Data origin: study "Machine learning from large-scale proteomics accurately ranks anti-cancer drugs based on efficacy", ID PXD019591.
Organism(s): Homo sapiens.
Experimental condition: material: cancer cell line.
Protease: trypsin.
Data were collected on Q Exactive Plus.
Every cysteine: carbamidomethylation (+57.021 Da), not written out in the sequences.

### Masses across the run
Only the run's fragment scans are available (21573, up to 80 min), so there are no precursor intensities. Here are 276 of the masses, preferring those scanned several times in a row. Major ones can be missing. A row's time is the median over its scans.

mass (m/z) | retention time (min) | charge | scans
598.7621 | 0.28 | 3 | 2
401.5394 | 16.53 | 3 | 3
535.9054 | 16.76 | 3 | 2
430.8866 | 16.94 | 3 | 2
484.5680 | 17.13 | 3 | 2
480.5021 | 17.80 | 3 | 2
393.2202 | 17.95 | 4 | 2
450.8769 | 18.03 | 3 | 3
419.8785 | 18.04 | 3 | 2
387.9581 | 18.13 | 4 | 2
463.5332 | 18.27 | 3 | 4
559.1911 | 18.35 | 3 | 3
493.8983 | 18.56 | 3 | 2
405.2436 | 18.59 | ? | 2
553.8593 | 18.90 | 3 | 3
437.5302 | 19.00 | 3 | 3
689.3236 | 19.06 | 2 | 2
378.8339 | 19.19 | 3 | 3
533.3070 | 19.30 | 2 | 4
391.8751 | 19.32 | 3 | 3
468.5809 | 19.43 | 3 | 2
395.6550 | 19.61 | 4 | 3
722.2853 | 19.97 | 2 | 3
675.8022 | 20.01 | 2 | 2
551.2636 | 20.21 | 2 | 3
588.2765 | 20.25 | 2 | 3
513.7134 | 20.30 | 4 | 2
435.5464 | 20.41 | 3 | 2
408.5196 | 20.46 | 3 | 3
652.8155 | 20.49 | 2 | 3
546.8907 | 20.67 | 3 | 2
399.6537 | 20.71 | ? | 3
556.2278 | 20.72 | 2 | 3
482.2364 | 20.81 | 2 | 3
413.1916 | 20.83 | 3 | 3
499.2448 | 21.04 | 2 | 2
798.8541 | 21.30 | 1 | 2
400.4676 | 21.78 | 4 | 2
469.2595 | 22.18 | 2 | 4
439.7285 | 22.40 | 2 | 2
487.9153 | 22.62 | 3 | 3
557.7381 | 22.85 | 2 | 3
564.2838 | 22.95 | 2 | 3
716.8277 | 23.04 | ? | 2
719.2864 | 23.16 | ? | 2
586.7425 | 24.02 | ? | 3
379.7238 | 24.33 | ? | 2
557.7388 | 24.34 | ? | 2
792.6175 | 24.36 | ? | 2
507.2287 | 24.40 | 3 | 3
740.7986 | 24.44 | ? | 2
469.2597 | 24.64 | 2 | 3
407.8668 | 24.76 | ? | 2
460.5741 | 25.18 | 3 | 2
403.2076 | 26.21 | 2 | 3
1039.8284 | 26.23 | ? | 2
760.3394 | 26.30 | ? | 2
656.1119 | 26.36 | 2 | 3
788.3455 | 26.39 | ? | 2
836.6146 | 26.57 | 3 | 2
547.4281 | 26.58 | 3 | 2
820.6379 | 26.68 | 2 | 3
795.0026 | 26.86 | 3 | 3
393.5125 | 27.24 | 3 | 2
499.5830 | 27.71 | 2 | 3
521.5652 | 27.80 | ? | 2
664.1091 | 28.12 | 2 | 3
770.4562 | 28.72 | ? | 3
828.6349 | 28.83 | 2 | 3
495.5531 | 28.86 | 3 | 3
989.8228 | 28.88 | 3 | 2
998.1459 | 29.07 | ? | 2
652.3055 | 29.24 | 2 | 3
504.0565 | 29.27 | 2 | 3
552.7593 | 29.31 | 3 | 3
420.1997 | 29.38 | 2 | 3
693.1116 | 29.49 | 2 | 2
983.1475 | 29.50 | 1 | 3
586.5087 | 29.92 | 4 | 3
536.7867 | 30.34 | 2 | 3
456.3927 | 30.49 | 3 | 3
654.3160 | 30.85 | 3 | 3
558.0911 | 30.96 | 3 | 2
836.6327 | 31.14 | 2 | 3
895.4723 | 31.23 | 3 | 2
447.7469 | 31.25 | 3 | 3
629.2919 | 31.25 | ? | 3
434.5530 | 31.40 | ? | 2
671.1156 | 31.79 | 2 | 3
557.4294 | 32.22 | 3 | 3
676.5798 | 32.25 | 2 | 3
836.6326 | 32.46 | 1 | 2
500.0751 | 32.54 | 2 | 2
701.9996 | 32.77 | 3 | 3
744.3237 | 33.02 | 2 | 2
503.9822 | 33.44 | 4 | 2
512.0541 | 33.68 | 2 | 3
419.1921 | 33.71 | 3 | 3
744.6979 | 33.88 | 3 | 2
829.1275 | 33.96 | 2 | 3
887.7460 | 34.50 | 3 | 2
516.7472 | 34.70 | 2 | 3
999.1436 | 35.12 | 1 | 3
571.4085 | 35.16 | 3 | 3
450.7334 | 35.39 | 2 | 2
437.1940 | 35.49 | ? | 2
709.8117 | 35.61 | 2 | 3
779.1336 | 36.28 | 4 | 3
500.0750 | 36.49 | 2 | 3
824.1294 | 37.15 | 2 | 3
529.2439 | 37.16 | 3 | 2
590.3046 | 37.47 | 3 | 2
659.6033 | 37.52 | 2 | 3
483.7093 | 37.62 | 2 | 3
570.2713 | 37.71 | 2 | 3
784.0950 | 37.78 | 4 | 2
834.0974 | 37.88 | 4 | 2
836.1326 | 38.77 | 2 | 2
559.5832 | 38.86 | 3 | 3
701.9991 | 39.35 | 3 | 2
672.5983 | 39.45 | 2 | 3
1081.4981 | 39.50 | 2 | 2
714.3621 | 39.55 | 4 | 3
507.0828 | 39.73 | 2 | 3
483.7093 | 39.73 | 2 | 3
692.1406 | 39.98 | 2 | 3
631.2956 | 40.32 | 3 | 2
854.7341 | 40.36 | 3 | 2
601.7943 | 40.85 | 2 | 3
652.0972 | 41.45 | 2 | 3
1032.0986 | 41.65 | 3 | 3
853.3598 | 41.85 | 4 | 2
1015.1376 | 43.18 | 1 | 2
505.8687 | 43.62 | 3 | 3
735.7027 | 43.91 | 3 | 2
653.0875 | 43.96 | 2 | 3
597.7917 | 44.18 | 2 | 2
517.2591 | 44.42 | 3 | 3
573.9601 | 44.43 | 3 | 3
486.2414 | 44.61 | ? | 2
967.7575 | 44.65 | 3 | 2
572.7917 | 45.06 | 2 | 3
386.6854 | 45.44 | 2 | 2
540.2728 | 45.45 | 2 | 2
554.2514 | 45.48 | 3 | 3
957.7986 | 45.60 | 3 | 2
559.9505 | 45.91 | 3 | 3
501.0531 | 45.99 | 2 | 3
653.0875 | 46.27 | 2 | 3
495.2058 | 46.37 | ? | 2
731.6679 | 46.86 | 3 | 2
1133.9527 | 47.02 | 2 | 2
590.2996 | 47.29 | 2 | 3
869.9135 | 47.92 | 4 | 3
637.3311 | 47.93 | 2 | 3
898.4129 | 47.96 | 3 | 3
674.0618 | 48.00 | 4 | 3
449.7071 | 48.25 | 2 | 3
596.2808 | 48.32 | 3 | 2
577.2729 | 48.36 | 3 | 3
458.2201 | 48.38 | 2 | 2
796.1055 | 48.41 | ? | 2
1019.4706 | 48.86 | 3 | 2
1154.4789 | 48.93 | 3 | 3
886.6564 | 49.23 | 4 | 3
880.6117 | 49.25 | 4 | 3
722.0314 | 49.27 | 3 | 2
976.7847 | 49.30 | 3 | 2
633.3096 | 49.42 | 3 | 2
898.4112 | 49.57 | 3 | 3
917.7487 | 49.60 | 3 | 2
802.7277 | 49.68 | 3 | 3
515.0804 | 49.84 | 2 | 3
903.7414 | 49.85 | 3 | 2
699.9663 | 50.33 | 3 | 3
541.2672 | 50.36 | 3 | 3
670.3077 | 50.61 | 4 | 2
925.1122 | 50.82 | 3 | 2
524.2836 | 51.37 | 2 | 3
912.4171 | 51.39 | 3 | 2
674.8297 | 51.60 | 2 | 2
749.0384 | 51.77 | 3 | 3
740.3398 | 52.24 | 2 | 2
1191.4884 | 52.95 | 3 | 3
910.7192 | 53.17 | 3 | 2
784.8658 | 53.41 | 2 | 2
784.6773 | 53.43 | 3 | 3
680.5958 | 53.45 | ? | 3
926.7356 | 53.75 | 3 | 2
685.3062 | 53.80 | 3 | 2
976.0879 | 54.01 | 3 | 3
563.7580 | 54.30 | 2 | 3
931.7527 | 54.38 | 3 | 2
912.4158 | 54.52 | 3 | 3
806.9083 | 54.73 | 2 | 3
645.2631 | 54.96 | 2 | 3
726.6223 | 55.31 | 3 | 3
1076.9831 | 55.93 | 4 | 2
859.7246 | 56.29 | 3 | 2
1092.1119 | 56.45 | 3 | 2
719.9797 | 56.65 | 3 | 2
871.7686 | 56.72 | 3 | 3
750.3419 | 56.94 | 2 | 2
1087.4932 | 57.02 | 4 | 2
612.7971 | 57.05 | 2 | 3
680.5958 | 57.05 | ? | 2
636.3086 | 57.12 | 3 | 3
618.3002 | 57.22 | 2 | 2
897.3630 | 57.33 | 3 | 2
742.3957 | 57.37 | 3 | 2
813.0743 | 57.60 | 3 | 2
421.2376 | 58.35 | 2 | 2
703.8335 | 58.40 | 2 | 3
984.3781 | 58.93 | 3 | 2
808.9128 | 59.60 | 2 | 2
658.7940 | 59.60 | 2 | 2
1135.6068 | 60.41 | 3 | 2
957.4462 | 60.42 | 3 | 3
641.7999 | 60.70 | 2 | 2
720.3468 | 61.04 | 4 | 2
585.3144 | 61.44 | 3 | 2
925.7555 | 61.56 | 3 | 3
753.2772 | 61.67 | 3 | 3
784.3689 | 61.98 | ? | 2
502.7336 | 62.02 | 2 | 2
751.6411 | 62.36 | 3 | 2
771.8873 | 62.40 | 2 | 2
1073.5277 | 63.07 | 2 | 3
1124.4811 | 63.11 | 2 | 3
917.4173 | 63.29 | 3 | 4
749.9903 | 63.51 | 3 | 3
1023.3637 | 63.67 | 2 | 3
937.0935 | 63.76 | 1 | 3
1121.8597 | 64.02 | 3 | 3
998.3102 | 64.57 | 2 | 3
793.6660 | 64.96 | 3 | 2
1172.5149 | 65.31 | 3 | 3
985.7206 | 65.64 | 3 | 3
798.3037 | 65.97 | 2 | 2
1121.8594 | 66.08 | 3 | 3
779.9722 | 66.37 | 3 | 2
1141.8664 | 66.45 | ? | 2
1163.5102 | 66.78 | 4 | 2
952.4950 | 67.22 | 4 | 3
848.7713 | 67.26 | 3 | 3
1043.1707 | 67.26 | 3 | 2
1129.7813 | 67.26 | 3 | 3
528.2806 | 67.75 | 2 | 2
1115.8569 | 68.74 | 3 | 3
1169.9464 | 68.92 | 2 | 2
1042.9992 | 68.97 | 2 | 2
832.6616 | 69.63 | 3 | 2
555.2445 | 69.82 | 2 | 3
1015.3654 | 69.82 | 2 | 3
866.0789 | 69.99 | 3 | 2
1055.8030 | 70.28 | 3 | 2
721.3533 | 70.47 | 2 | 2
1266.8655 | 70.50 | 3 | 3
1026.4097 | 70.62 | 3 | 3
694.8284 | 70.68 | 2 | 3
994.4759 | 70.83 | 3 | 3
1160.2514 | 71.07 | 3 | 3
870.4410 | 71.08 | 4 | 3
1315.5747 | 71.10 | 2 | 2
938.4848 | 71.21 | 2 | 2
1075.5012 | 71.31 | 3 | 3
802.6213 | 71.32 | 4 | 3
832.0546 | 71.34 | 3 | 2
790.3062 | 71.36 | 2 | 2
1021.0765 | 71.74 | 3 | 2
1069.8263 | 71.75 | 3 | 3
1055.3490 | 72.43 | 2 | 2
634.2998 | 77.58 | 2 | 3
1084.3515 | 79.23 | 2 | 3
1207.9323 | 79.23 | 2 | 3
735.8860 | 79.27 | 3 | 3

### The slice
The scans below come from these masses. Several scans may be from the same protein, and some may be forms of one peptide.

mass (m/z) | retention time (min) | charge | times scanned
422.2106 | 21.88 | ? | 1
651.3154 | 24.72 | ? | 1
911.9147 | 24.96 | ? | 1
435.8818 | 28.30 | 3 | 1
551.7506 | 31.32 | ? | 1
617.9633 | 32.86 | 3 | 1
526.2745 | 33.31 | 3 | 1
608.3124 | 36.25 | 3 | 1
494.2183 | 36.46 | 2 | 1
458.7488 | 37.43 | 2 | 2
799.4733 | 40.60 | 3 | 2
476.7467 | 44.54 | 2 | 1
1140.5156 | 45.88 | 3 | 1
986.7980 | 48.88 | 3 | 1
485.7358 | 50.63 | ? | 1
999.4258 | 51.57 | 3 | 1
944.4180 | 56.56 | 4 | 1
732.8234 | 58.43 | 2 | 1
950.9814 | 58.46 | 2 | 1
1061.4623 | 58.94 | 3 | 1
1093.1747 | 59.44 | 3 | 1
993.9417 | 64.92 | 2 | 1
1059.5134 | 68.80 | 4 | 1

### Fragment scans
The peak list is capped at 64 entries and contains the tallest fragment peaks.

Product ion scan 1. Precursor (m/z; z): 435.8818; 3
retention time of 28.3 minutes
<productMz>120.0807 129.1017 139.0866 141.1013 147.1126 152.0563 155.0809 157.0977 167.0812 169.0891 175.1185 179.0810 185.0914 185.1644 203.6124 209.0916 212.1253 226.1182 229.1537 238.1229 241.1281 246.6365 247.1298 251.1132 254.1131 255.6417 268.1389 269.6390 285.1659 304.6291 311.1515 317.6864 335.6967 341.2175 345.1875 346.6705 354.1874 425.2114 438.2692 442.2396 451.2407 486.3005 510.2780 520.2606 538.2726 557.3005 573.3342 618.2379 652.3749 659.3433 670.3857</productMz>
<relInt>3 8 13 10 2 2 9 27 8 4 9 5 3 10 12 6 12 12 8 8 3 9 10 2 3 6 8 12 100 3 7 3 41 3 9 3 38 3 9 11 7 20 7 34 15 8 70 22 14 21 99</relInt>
Ranked matches:
1) RQS[+79.9663]PSPSTRPI	98%
Protein: Serine/arginine repetitive matrix protein 1 (SRRM1, Q8IYB3)
Ions assigned:
internal PS-CO: 157.0977
internal PS-H2O: 167.0812
internal PS: 185.0914
y2+: 229.1537
b2-NH3+: 268.1389
b5-H3PO4++: 269.6390
b2+: 285.1659
y6++: 335.6967
internal STR: 345.1875
b3-H3PO4+: 354.1874
internal PSTR: 442.2396
b4-H3PO4+: 451.2407
y4+: 486.3005
b5-H3PO4+: 538.2726
y5+: 573.3342
b5-H2O+: 618.2379
y6-H2O+: 652.3749
y6+: 670.3857

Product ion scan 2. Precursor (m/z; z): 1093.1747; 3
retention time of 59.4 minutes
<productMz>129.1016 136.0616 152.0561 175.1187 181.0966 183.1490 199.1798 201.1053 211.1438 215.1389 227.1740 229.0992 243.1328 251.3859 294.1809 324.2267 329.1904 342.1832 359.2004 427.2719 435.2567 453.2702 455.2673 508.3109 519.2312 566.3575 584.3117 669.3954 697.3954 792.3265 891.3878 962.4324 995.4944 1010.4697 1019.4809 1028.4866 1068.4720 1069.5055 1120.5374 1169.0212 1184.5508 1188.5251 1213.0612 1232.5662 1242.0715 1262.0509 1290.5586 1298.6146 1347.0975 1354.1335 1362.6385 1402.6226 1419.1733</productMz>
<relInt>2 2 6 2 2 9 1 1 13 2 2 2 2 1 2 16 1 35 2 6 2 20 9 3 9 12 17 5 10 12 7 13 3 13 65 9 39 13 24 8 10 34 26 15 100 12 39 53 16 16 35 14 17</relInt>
Ranked matches:
1) MPLLELGGETTPPLSTERS[+79.9663]PEAVGSECPSR	65%
2) MPLLELGGETTPPLS[+79.9663]TERSPEAVGSECPSR	15%
3) MPLLELGGETTPPLST[+79.9663]ERSPEAVGSECPSR	5%
Same sequence; the site is what is uncertain.
Protein: Beta/gamma crystallin domain-containing protein 1 (CRYBG1, Q9Y4K1)
Ions assigned (top candidate):
y1+: 175.1187
internal PL-CO: 183.1490
internal LL-CO: 199.1798
a2+: 201.1053
internal PL: 211.1438
internal LE-CO: 215.1389
internal LL: 227.1740
b2+: 229.0992
internal LE: 243.1328
internal PLL: 324.2267
b3+: 342.1832
y3+: 359.2004
a4+: 427.2719
internal PLLE: 453.2702
b4+: 455.2673
y4+: 519.2312
b5+: 584.3117
a6+: 669.3954
b6+: 697.3954
y7+: 792.3265
y8+: 891.3878
y9+: 962.4324
y19-H3PO4++: 1019.4809
y19++: 1068.4720
y21-H3PO4++: 1120.5374
y11+: 1188.5251
y24-H3PO4++: 1242.0715
y25-H3PO4++: 1298.6146

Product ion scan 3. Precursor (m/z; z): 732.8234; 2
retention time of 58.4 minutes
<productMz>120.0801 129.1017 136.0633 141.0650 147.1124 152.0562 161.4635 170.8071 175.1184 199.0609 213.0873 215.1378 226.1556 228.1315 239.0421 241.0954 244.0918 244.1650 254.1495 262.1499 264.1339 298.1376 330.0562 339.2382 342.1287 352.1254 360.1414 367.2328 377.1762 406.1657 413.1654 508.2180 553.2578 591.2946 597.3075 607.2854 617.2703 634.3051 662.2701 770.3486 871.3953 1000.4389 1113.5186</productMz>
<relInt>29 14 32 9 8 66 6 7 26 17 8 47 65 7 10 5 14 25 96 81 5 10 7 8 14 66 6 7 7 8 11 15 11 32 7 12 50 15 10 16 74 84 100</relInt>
Ranked matches:
1) S[+79.9663]AIIETYVMDSR	99%
Protein: GRIP1-associated protein 1 (GRIPAP1, Q4V328)
Ions assigned:
b2-H3PO4+: 141.0650
y1+: 175.1184
b2+: 239.0421
b3-H3PO4+: 254.1495
y2+: 262.1499
b3+: 352.1254
b4-H3PO4+: 367.2328
y3+: 377.1762
y4+: 508.2180
y5+: 607.2854
y6+: 770.3486
y7+: 871.3953
y8+: 1000.4389
y9+: 1113.5186

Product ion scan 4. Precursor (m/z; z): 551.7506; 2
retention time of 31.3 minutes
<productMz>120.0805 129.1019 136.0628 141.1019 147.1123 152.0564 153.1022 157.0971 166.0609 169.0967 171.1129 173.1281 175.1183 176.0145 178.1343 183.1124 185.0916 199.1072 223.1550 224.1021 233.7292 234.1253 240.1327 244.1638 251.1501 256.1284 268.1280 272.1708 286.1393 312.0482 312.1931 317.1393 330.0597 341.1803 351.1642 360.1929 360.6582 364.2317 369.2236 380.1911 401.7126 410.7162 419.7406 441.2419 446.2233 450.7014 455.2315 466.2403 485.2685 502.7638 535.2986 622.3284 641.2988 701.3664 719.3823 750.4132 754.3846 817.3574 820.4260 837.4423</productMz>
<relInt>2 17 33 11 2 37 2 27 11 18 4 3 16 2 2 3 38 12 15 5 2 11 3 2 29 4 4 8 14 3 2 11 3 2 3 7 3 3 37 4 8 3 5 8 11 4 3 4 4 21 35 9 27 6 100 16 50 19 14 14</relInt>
Ranked matches:
1) SPTPSPS[+79.9663]PPR	98%
Protein: Serine/arginine repetitive matrix protein 1 (SRRM1, Q8IYB3)
Ions assigned:
a2+: 157.0971
internal PT-CO: 171.1129
y1+: 175.1183
b2+: 185.0916
internal PT: 199.1072
b3-H2O+: 268.1280
y2+: 272.1708
b3+: 286.1393
y5++: 317.1393
y7-H3PO4++: 360.1929
y6++: 360.6582
y3+: 369.2236
y8-H3PO4++: 410.7162
y8-H2O++: 450.7014
precursor-H3PO4++: 502.7638
y5-H3PO4+: 535.2986
y6-H3PO4+: 622.3284
y7-H3PO4+: 719.3823
y7+: 817.3574
y8-H3PO4+: 820.4260

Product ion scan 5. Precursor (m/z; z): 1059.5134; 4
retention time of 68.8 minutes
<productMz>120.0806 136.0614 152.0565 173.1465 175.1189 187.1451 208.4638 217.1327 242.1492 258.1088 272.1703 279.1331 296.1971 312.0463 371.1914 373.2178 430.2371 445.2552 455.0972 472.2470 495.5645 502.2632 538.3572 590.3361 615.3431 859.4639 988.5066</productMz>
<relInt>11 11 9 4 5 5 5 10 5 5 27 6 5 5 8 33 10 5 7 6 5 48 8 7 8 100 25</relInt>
Ranked matches:
1) VTIQELTAPLLTTAQAKPGETQEEETNS[+79.9663]GEEPFIETPR	15%
2) VT[+79.9663]IQELTAPLLTTAQAKPGETQEEETNSGEEPFIETPR	10%
3) VTIQELT[+79.9663]APLLTTAQAKPGETQEEETNSGEEPFIETPR	5%
4) VTIQELTAPLLTTAQAKPGETQEEET[+79.9663]NSGEEPFIETPR	5%
5) something unlisted	65%
Same sequence; the site is what is uncertain.
Protein: Beclin-1 (BECN1, Q14457), if the peptide is right
Ions assigned (top candidate):
immonium F: 120.0806
y1+: 175.1189
internal IQ: 242.1492
internal QE: 258.1088
y2+: 272.1703
b3-H2O+: 296.1971
internal IQE: 371.1914
y3+: 373.2178
y7++: 430.2371
y4+: 502.2632
y5+: 615.3431
y7+: 859.4639
y8+: 988.5066

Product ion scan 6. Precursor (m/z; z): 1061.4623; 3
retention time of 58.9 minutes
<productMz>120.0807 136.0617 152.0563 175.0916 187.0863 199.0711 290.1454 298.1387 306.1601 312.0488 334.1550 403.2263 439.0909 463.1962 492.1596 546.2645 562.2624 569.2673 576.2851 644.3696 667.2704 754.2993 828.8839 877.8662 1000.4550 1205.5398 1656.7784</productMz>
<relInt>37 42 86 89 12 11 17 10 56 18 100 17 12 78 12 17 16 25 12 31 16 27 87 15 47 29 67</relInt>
Ranked matches:
1) FWEVISDEHGIDPTGTYHGDS[+79.9663]DLQLDR	90%
Protein: Tubulin beta chain (TUBB, P07437)
Ions assigned:
immonium F: 120.0807
y2+: 290.1454
a2+: 306.1601
b2+: 334.1550
y3+: 403.2263
b3+: 463.1962
b4+: 562.2624
y10-H3PO4++: 569.2673
y5+: 644.3696
y15-H3PO4++: 828.8839
y15++: 877.8662
y9-H3PO4+: 1000.4550
y22-H3PO4++: 1205.5398
y15-H3PO4+: 1656.7784

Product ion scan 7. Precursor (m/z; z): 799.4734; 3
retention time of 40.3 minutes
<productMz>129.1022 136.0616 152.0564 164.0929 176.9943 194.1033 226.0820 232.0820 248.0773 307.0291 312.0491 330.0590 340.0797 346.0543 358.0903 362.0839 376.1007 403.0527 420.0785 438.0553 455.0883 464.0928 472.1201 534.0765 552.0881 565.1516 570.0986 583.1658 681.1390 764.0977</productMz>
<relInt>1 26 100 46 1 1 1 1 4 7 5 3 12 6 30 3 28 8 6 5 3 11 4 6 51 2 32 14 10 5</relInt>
Ranked matches: no peptide assigned

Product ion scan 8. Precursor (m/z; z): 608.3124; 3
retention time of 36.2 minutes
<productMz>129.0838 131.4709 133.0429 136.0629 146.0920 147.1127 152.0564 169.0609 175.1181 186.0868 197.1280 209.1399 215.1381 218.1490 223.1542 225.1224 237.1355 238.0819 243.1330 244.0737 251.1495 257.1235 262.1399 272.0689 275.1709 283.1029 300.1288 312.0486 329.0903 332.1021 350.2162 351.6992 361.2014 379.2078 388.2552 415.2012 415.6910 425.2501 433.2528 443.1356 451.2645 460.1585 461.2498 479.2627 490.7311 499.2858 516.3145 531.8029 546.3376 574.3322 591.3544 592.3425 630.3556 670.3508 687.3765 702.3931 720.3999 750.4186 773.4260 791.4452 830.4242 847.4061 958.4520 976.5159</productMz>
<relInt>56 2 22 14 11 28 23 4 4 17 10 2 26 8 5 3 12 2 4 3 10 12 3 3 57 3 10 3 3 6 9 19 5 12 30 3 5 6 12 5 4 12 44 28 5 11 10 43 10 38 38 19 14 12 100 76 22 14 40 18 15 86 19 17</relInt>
Ranked matches:
1) EIVHIQAGQCGNQIGAK	50%
2) EIVHLQAGQCGNQIGAK	50%
Leucine and isoleucine cannot be told apart here.
Protein: Tubulin beta chain (TUBB, P07437) (or a close relative)
Ions assigned (top candidate):
immonium C(cam): 133.0429
y1+: 147.1127
internal GQ: 186.0868
internal VH-CO: 209.1399
a2+: 215.1381
y2+: 218.1490
internal HI-CO: 223.1542
b2-H2O+: 225.1224
internal VH: 237.1355
b2+: 243.1330
internal HI: 251.1495
internal QAG: 257.1235
y3+: 275.1709
internal GNQ: 300.1288
internal CGN: 332.1021
internal IVH: 350.2162
b6-H2O++: 351.6992
internal HIQ: 379.2078
y4+: 388.2552
y8-NH3++: 415.6910
a4+: 451.2645
internal QCGN: 460.1585
b4-H2O+: 461.2498
b4+: 479.2627
y5-NH3+: 499.2858
y5+: 516.3145
b5-H2O+: 574.3322
b5+: 592.3425
y6+: 630.3556
y7-NH3+: 670.3508
y7+: 687.3765
b6-H2O+: 702.3931
b6+: 720.3999
b7-H2O+: 773.4260
b7+: 791.4452
y8+: 847.4061
b9+: 976.5159

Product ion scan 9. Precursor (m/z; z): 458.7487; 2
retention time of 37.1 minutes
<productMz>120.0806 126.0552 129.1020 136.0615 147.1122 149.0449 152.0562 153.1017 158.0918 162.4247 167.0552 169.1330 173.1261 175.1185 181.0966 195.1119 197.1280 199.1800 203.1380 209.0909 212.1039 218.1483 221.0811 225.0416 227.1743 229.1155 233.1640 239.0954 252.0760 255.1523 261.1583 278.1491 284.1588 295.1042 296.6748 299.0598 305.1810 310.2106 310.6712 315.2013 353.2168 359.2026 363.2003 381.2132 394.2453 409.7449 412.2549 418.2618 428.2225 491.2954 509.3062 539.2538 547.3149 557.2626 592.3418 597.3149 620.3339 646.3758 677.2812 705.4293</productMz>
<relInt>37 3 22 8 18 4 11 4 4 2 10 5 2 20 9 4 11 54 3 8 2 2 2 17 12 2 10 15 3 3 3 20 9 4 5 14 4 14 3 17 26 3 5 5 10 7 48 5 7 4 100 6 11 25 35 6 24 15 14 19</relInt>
Ranked matches:
1) IIT[+79.9663]PPPAK	99%
Protein: Core histone macro-H2A.1 (MACROH2A1, O75367)
Ions assigned:
y1-H2O+: 129.1020
y1+: 147.1122
internal PP: 195.1119
a2+: 199.1800
y2+: 218.1483
b2+: 227.1743
internal IT[+79.9663]: 295.1042
y6-H3PO4++: 296.6748
b3-H3PO4+: 310.2106
y3+: 315.2013
y7-H3PO4++: 353.2168
internal PPPA: 363.2003
y4-H2O+: 394.2453
y4+: 412.2549
y5+: 509.3062
y6-H3PO4+: 592.3418
y7-H3PO4+: 705.4293

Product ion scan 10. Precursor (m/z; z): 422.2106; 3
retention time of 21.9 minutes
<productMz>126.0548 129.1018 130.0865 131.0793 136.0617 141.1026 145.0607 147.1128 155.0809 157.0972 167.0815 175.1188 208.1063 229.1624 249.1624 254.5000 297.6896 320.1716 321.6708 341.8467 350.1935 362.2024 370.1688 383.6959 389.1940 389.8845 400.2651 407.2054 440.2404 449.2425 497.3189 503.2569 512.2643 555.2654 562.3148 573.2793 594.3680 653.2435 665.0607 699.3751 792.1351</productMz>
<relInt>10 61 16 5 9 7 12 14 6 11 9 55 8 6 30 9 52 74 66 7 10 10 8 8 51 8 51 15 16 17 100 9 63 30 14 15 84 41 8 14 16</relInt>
Ranked matches:
1) RYS[+79.9663]PSPPPKR	50%
2) RYSPS[+79.9663]PPPKR	50%
Same sequence; the site is what is uncertain.
Protein: Serine/arginine repetitive matrix protein 1 (SRRM1, Q8IYB3)
Ions assigned (top candidate):
y1+: 175.1188
y4++: 249.1624
y5++: 297.6896
b2+: 320.1716
b3-H3PO4+: 389.1940
y3+: 400.2651
y4+: 497.3189
b5-H3PO4+: 573.2793
y5+: 594.3680
b5-H2O+: 653.2435

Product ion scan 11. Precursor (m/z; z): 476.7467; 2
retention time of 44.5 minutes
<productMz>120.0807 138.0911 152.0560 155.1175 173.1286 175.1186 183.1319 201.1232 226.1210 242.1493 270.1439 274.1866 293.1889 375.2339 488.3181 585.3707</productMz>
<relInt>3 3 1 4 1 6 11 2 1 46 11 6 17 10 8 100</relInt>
Ranked matches:
1) SS[+79.9663]IPITVR	55%
2) S[+79.9663]SIPITVR	40%
Same sequence; the site is what is uncertain.
Protein: DNA replication licensing factor MCM5 (MCM5, P33992)
Ions assigned (top candidate):
internal TV-CO: 173.1286
y1+: 175.1186
internal TV: 201.1232
b3-H3PO4+: 270.1439
y2+: 274.1866
y5++: 293.1889
y3+: 375.2339
y4+: 488.3181
y5+: 585.3707

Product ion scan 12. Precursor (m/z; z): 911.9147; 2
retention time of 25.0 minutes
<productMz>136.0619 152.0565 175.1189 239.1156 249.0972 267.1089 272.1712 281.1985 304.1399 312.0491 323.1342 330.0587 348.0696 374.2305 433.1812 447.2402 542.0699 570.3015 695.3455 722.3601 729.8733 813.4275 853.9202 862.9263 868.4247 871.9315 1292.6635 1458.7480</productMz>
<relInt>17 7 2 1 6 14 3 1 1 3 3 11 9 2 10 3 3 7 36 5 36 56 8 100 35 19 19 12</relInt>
Ranked matches:
1) [+42.0106]-SHPS[+79.9663]PQAKPSNPSNPR	90%
Protein: Peptidyl-prolyl cis-trans isomerase D (PPID, Q08752)
Ions assigned:
y1+: 175.1189
a2+: 239.1156
b2-H2O+: 249.0972
b2+: 267.1089
y2+: 272.1712
b4-H3PO4+: 433.1812
y5+: 570.3015
y14-H3PO4++: 729.8733
precursor-H3PO4++: 862.9263
y8+: 868.4247
y12+: 1292.6635
y14-H3PO4+: 1458.7480

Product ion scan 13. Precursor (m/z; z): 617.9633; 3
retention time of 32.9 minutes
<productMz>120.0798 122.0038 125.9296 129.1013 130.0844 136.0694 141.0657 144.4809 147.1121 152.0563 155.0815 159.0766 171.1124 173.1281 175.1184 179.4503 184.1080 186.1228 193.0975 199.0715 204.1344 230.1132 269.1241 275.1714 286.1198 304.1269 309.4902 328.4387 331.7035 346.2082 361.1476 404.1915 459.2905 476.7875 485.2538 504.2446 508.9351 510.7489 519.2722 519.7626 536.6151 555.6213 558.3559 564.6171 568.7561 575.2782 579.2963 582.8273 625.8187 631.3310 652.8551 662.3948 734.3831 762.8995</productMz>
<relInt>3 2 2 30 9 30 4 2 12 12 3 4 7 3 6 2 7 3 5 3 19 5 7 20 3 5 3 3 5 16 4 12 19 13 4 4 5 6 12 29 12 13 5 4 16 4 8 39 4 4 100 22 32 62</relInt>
Ranked matches:
1) AGTGYAS[+79.9663]PDRTHVLAAGK	99%
Protein: WD repeat-containing protein 62 (WDR62, O43379)
Ions assigned:
y1-H2O+: 129.1013
y1-NH3+: 130.0844
internal GT-H2O: 141.0657
y1+: 147.1121
internal GT: 159.0766
y2-H2O+: 186.1228
y2+: 204.1344
b3+: 230.1132
b4-H2O+: 269.1241
y3+: 275.1714
y4+: 346.2082
y5+: 459.2905
y9++: 476.7875
y6+: 558.3559
y16+++: 575.2782
y11++: 582.8273
y13-H3PO4++: 652.8551
y14-H3PO4++: 734.3831
y15-H3PO4++: 762.8995

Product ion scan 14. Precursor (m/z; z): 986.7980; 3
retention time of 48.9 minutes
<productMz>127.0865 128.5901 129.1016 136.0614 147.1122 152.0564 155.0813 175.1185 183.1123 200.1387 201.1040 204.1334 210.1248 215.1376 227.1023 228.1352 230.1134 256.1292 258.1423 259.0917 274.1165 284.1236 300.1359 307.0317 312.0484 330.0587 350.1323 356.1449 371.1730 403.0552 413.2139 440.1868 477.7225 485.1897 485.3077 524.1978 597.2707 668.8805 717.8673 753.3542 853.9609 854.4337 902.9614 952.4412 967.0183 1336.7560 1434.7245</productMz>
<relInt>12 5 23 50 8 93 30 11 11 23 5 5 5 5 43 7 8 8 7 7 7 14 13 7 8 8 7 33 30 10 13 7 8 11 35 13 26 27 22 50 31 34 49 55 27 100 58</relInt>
Ranked matches:
1) GPEEEEIGSPEPMAAPASASQKLS[+79.9663]PLQK	70%
2) GPEEEEIGSPEPMAAPASAS[+79.9663]QKLSPLQK	10%
3) GPEEEEIGSPEPMAAPAS[+79.9663]ASQKLSPLQK	5%
Same sequence; the site is what is uncertain.
Protein: Kinesin-like protein KIF22 (KIF22, Q14807)
Ions assigned (top candidate):
a2+: 127.0865
y1-H2O+: 129.1016
y1+: 147.1122
b2+: 155.0813
internal PE: 227.1023
internal ASA: 230.1134
a3+: 256.1292
y2-NH3+: 258.1423
internal EE: 259.0917
b3+: 284.1236
internal PMA: 300.1359
internal PEE: 356.1449
internal PMAA: 371.1730
internal PEEE: 485.1897
y4+: 485.3077
b5-H2O+: 524.1978
internal PEPMAA: 597.2707
y13-H3PO4++: 668.8805
y13++: 717.8673
y17-H3PO4++: 853.9609
y16++: 854.4337
y17++: 902.9614
y19-H3PO4++: 967.0183
y13-H3PO4+: 1336.7560
y13+: 1434.7245

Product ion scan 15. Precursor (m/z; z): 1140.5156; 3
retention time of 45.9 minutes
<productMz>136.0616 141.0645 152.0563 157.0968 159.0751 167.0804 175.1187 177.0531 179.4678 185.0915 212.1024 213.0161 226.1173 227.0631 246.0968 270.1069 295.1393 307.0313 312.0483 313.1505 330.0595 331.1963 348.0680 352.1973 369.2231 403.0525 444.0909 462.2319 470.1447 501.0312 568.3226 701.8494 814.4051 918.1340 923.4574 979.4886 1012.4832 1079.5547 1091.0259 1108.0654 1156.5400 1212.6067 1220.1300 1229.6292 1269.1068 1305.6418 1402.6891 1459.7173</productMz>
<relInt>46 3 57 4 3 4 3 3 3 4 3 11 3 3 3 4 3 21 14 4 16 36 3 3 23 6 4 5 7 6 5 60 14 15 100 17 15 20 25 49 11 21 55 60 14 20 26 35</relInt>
Ranked matches:
1) GTEPS[+79.9663]PGGTPQPSRPVS[+79.9663]PAGPPEGVPEEAQPPR	60%
2) GTEPS[+79.9663]PGGTPQPS[+79.9663]RPVSPAGPPEGVPEEAQPPR	10%
3) GTEPSPGGT[+79.9663]PQPSRPVS[+79.9663]PAGPPEGVPEEAQPPR	10%
4) something unlisted	20%
Same sequence; the site is what is uncertain.
Protein: B-cell CLL/lymphoma 7 protein family member C (BCL7C, Q8WUZ0)
Ions assigned (top candidate):
b2-H2O+: 141.0645
internal GV: 157.0968
b2+: 159.0751
internal PS-H2O: 167.0804
y1+: 175.1187
internal PS: 185.0915
internal PGG: 212.1024
internal PQ: 226.1173
b3-H2O+: 270.1069
internal QPS-H2O: 295.1393
internal QPS: 313.1505
y3-NH3+: 352.1973
y3+: 369.2231
y8++: 462.2319
y5+: 568.3226
y13++: 701.8494
y16++: 814.4051
y8+: 923.4574
y10+: 1079.5547
y24-H3PO4++: 1229.6292
y12+: 1305.6418
y13+: 1402.6891
y14+: 1459.7173

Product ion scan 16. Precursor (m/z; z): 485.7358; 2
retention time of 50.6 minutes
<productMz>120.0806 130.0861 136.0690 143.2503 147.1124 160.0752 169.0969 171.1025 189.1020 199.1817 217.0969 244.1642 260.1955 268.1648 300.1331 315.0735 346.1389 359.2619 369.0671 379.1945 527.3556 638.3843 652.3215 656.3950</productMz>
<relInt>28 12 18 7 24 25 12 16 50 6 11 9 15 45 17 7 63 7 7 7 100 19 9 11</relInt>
Ranked matches:
1) S[+79.9663]FEPAVLK	99%
Protein: Alpha-ketoglutarate-dependent dioxygenase FTO (FTO, Q9C0B1)
Ions assigned:
immonium F: 120.0806
y1-NH3+: 130.0861
y1+: 147.1124
internal PA: 169.0969
b2-H3PO4+: 217.0969
y2+: 260.1955
internal PAV: 268.1648
b2+: 315.0735
b3-H3PO4+: 346.1389
y3+: 359.2619
y5+: 527.3556
y6-H2O+: 638.3843
y6+: 656.3950

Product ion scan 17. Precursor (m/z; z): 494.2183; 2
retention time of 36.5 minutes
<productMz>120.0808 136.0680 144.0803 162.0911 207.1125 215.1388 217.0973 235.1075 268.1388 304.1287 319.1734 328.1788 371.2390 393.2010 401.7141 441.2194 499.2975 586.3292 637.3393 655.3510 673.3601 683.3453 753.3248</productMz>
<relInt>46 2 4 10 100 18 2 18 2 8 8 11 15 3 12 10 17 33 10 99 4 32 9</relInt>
Ranked matches:
1) FSS[+79.9663]SVPQR	85%
2) something unlisted	15%
Protein: Nik-related protein kinase (NRK, Q7Z2Y5)
Ions assigned:
immonium F: 120.0808
a2+: 207.1125
b2-H2O+: 217.0973
b2+: 235.1075
b3-H3PO4+: 304.1287
y6-H3PO4++: 328.1788
y4+: 499.2975
y5+: 586.3292
y6-H3PO4+: 655.3510
y6+: 753.3248

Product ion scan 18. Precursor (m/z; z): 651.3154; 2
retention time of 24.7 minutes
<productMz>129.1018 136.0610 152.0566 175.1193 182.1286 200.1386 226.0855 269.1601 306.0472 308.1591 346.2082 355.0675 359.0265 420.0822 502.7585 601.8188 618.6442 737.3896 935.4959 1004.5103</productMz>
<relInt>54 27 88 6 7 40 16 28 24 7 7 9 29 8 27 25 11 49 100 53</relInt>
Ranked matches:
1) AKS[+79.9663]PTPSPSPPR	90%
Protein: Serine/arginine repetitive matrix protein 1 (SRRM1, Q8IYB3)
Ions assigned:
y1+: 175.1193
b2-H2O+: 182.1286
b2+: 200.1386
b3-H3PO4+: 269.1601
y10-H3PO4++: 502.7585
y7+: 737.3896
y9+: 935.4959
y10-H3PO4+: 1004.5103

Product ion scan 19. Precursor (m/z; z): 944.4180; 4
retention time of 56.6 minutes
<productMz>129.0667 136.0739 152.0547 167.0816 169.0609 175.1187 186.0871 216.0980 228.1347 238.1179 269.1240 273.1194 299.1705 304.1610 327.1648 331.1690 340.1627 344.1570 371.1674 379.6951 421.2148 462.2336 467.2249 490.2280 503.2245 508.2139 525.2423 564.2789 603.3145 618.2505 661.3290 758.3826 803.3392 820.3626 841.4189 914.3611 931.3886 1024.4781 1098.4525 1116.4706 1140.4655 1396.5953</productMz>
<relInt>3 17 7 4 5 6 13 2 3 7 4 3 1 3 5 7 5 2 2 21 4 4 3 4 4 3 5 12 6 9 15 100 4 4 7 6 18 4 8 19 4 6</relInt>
Ranked matches:
1) GQPGNAYDGAGQPSAAYLSMSQGAVANANST[+79.9663]PPPYER	90%
Protein: RNA-binding protein 14 (RBM14, Q96PK6)
Ions assigned:
internal GA: 129.0667
immonium Y: 136.0739
b2-NH3+: 169.0609
y1+: 175.1187
b2+: 186.0871
internal SQ: 216.0980
internal GAV: 228.1347
internal PGN: 269.1240
internal SQG: 273.1194
internal GAVA: 299.1705
y2+: 304.1610
internal PSAA: 327.1648
y5++: 331.1690
b4+: 340.1627
internal SQGA: 344.1570
internal ANAN: 371.1674
y6++: 379.6951
y7-H3PO4++: 421.2148
y3+: 467.2249
internal PSAAY: 490.2280
internal PGNAY: 503.2245
b6-NH3+: 508.2139
b6+: 525.2423
y4+: 564.2789
internal PSAAYL: 603.3145
internal PGNAYD: 618.2505
y5+: 661.3290
y6+: 758.3826
b8+: 803.3392
y7-H3PO4+: 841.4189
b10-NH3+: 914.3611
b10+: 931.3886
b12-H2O+: 1098.4525
b12+: 1116.4706
y9+: 1140.4655
y12+: 1396.5953

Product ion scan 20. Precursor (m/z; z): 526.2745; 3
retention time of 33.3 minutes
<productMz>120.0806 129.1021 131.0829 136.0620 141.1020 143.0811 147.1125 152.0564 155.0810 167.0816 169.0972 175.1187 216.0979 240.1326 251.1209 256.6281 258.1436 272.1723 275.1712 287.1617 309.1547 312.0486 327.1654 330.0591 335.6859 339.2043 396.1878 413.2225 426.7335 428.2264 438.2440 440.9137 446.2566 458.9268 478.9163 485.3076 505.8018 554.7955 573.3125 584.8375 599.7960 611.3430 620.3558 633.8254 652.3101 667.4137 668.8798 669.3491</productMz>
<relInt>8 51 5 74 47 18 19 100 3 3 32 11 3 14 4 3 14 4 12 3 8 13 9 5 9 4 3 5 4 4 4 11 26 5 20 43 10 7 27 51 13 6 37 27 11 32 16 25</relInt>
Ranked matches:
1) AAPASASQKLS[+79.9663]PLQK	99%
Protein: Kinesin-like protein KIF22 (KIF22, Q14807)
Ions assigned:
y1-H2O+: 129.1021
b2+: 143.0811
y1+: 147.1125
b3+: 240.1326
y2-NH3+: 258.1436
y2+: 275.1712
internal APAS: 327.1654
internal PLQ: 339.2043
y7-H2O++: 438.2440
y13+++: 478.9163
y4+: 485.3076
y9-H3PO4++: 505.8018
y9++: 554.7955
y11-H3PO4++: 584.8375
y12-H3PO4++: 620.3558
y11++: 633.8254
y5+: 652.3101
y6-H3PO4+: 667.4137
y13-H3PO4++: 668.8798
y12++: 669.3491

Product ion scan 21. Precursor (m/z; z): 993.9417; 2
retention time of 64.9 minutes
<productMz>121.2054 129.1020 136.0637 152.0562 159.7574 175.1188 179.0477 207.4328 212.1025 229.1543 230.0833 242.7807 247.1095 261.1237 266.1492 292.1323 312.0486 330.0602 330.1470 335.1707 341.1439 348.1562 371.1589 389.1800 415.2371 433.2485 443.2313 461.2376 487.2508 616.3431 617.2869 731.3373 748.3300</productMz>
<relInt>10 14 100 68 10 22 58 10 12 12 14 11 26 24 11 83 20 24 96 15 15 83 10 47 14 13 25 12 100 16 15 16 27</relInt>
Ranked matches:
1) VM[+15.9949]TIPYQPMPASS[+79.9663]PVIC	70%
2) VM[+15.9949]TIPYQPMPAS[+79.9663]SPVIC	10%
3) something unlisted	20%
Same sequence; the site is what is uncertain.
Protein: Poly(rC)-binding protein 1 (PCBP1, Q15365), if the peptide is right
Ions assigned (top candidate):
y1+: 179.0477
b2+: 247.1095
y2+: 292.1323
b3-H2O+: 330.1470
b3+: 348.1562
internal PYQ: 389.1800
a4+: 433.2485
b4-H2O+: 443.2313
b4+: 461.2376

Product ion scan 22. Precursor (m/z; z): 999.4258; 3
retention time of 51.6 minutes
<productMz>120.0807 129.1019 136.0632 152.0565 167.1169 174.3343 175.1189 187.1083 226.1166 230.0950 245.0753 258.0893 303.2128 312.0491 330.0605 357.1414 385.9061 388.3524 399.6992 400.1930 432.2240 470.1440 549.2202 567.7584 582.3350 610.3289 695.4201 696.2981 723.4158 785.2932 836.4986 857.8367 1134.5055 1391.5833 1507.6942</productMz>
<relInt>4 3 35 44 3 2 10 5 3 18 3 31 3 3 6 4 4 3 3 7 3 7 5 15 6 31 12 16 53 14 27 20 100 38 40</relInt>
Ranked matches:
1) RNEPIIIS[+79.9663]DDDEQPCPGSDTSSAHYI	90%
Protein: E3 ubiquitin-protein ligase SHPRH (SHPRH, Q149N8)
Ions assigned:
internal QP: 226.1166
internal PC-CO: 230.0950
internal DE: 245.0753
internal PC: 258.0893
internal PGSD: 357.1414
b3+: 400.1930
y3+: 432.2240
y11++: 567.7584
a5+: 582.3350
b5+: 610.3289
a6+: 695.4201
y13++: 696.2981
b6+: 723.4158
b7+: 836.4986
y11+: 1134.5055
y13+: 1391.5833
b13-H3PO4+: 1507.6942

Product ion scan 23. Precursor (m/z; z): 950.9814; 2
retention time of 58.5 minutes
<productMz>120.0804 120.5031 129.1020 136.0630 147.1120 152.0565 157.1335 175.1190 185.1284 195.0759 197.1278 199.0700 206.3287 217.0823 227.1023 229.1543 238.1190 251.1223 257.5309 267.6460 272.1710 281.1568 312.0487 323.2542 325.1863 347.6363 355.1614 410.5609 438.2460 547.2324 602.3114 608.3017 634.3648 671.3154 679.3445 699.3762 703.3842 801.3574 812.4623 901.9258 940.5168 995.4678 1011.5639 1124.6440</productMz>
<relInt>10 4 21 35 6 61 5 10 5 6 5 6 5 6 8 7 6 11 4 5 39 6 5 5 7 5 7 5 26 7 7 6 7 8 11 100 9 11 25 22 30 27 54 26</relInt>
Ranked matches:
1) ALAS[+79.9663]PEQLAQLPSSGVPR	99%
Protein: TSC22 domain family protein 4 (TSC22D4, Q9Y3Q8)
Ions assigned:
a2+: 157.1335
y1+: 175.1190
b2+: 185.1284
internal VP: 197.1278
internal PE: 227.1023
y2+: 272.1710
b4-H3PO4+: 325.1863
internal PEQ: 355.1614
b7-H3PO4+: 679.3445
y7+: 699.3762
y8+: 812.4623
y9+: 940.5168
y10+: 1011.5639
y11+: 1124.6440

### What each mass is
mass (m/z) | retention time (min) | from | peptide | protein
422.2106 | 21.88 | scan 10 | RYS[+79.9663]PSPPPKR (site uncertain) | SRRM1
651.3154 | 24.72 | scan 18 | AKS[+79.9663]PTPSPSPPR | SRRM1
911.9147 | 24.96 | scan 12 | [+42.0106]-SHPS[+79.9663]PQAKPSNPSNPR | PPID
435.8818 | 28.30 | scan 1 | RQS[+79.9663]PSPSTRPI | SRRM1
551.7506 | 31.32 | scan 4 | SPTPSPS[+79.9663]PPR | SRRM1
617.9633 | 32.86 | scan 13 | AGTGYAS[+79.9663]PDRTHVLAAGK | WDR62
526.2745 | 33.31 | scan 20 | AAPASASQKLS[+79.9663]PLQK | KIF22
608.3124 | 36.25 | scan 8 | EIVHIQAGQCGNQIGAK (I or L uncertain) | TUBB (or a close relative)
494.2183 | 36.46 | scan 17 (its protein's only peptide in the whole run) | FSS[+79.9663]SVPQR | NRK (rests on one peptide)
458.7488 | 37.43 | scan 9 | IIT[+79.9663]PPPAK | MACROH2A1
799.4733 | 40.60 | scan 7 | unknown | -
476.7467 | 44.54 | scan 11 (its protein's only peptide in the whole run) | SS[+79.9663]IPITVR (site uncertain) | MCM5 (rests on one peptide)
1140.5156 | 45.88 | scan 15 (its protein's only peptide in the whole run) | GTEPS[+79.9663]PGGTPQPSRPVS[+79.9663]PAGPPEGVPEEAQPPR (site uncertain) | BCL7C (rests on one peptide)
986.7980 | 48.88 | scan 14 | GPEEEEIGSPEPMAAPASASQKLS[+79.9663]PLQK (site uncertain) | KIF22
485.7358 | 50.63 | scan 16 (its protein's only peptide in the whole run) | S[+79.9663]FEPAVLK | FTO (rests on one peptide)
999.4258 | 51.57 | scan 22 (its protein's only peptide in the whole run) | RNEPIIIS[+79.9663]DDDEQPCPGSDTSSAHYI | SHPRH (rests on one peptide)
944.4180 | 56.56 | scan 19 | GQPGNAYDGAGQPSAAYLSMSQGAVANANST[+79.9663]PPPYER | RBM14
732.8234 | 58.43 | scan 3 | S[+79.9663]AIIETYVMDSR | GRIPAP1
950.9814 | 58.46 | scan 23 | ALAS[+79.9663]PEQLAQLPSSGVPR | TSC22D4
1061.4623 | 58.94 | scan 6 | FWEVISDEHGIDPTGTYHGDS[+79.9663]DLQLDR | TUBB
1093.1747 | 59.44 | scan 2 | MPLLELGGETTPPLSTERS[+79.9663]PEAVGSECPSR (site uncertain) | CRYBG1
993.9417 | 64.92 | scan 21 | VM[+15.9949]TIPYQPMPASS[+79.9663]PVIC (uncertain) | PCBP1, if the peptide is right
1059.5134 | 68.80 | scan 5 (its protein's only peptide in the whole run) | VTIQELTAPLLTTAQAKPGETQEEETNS[+79.9663]GEEPFIETPR (only a guess) | BECN1, if the peptide is right (rests on one peptide)

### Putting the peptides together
- Scans 1, 4, 10 and 18: 4 peptides of Serine/arginine repetitive matrix protein 1 (SRRM1, Q8IYB3). These scans cover residues 603-612, 711-721 and 789-800 of its 904 residues.
- Scans 6 and 8: 2 peptides of Tubulin beta chain (TUBB, P07437). These scans cover residues 3-46 of its 444 residues. 1 of the peptides could also come from a close relative.
- Scans 14 and 20: 2 peptides of Kinesin-like protein KIF22 (KIF22, Q14807). These scans cover residues 404-431 of its 665 residues.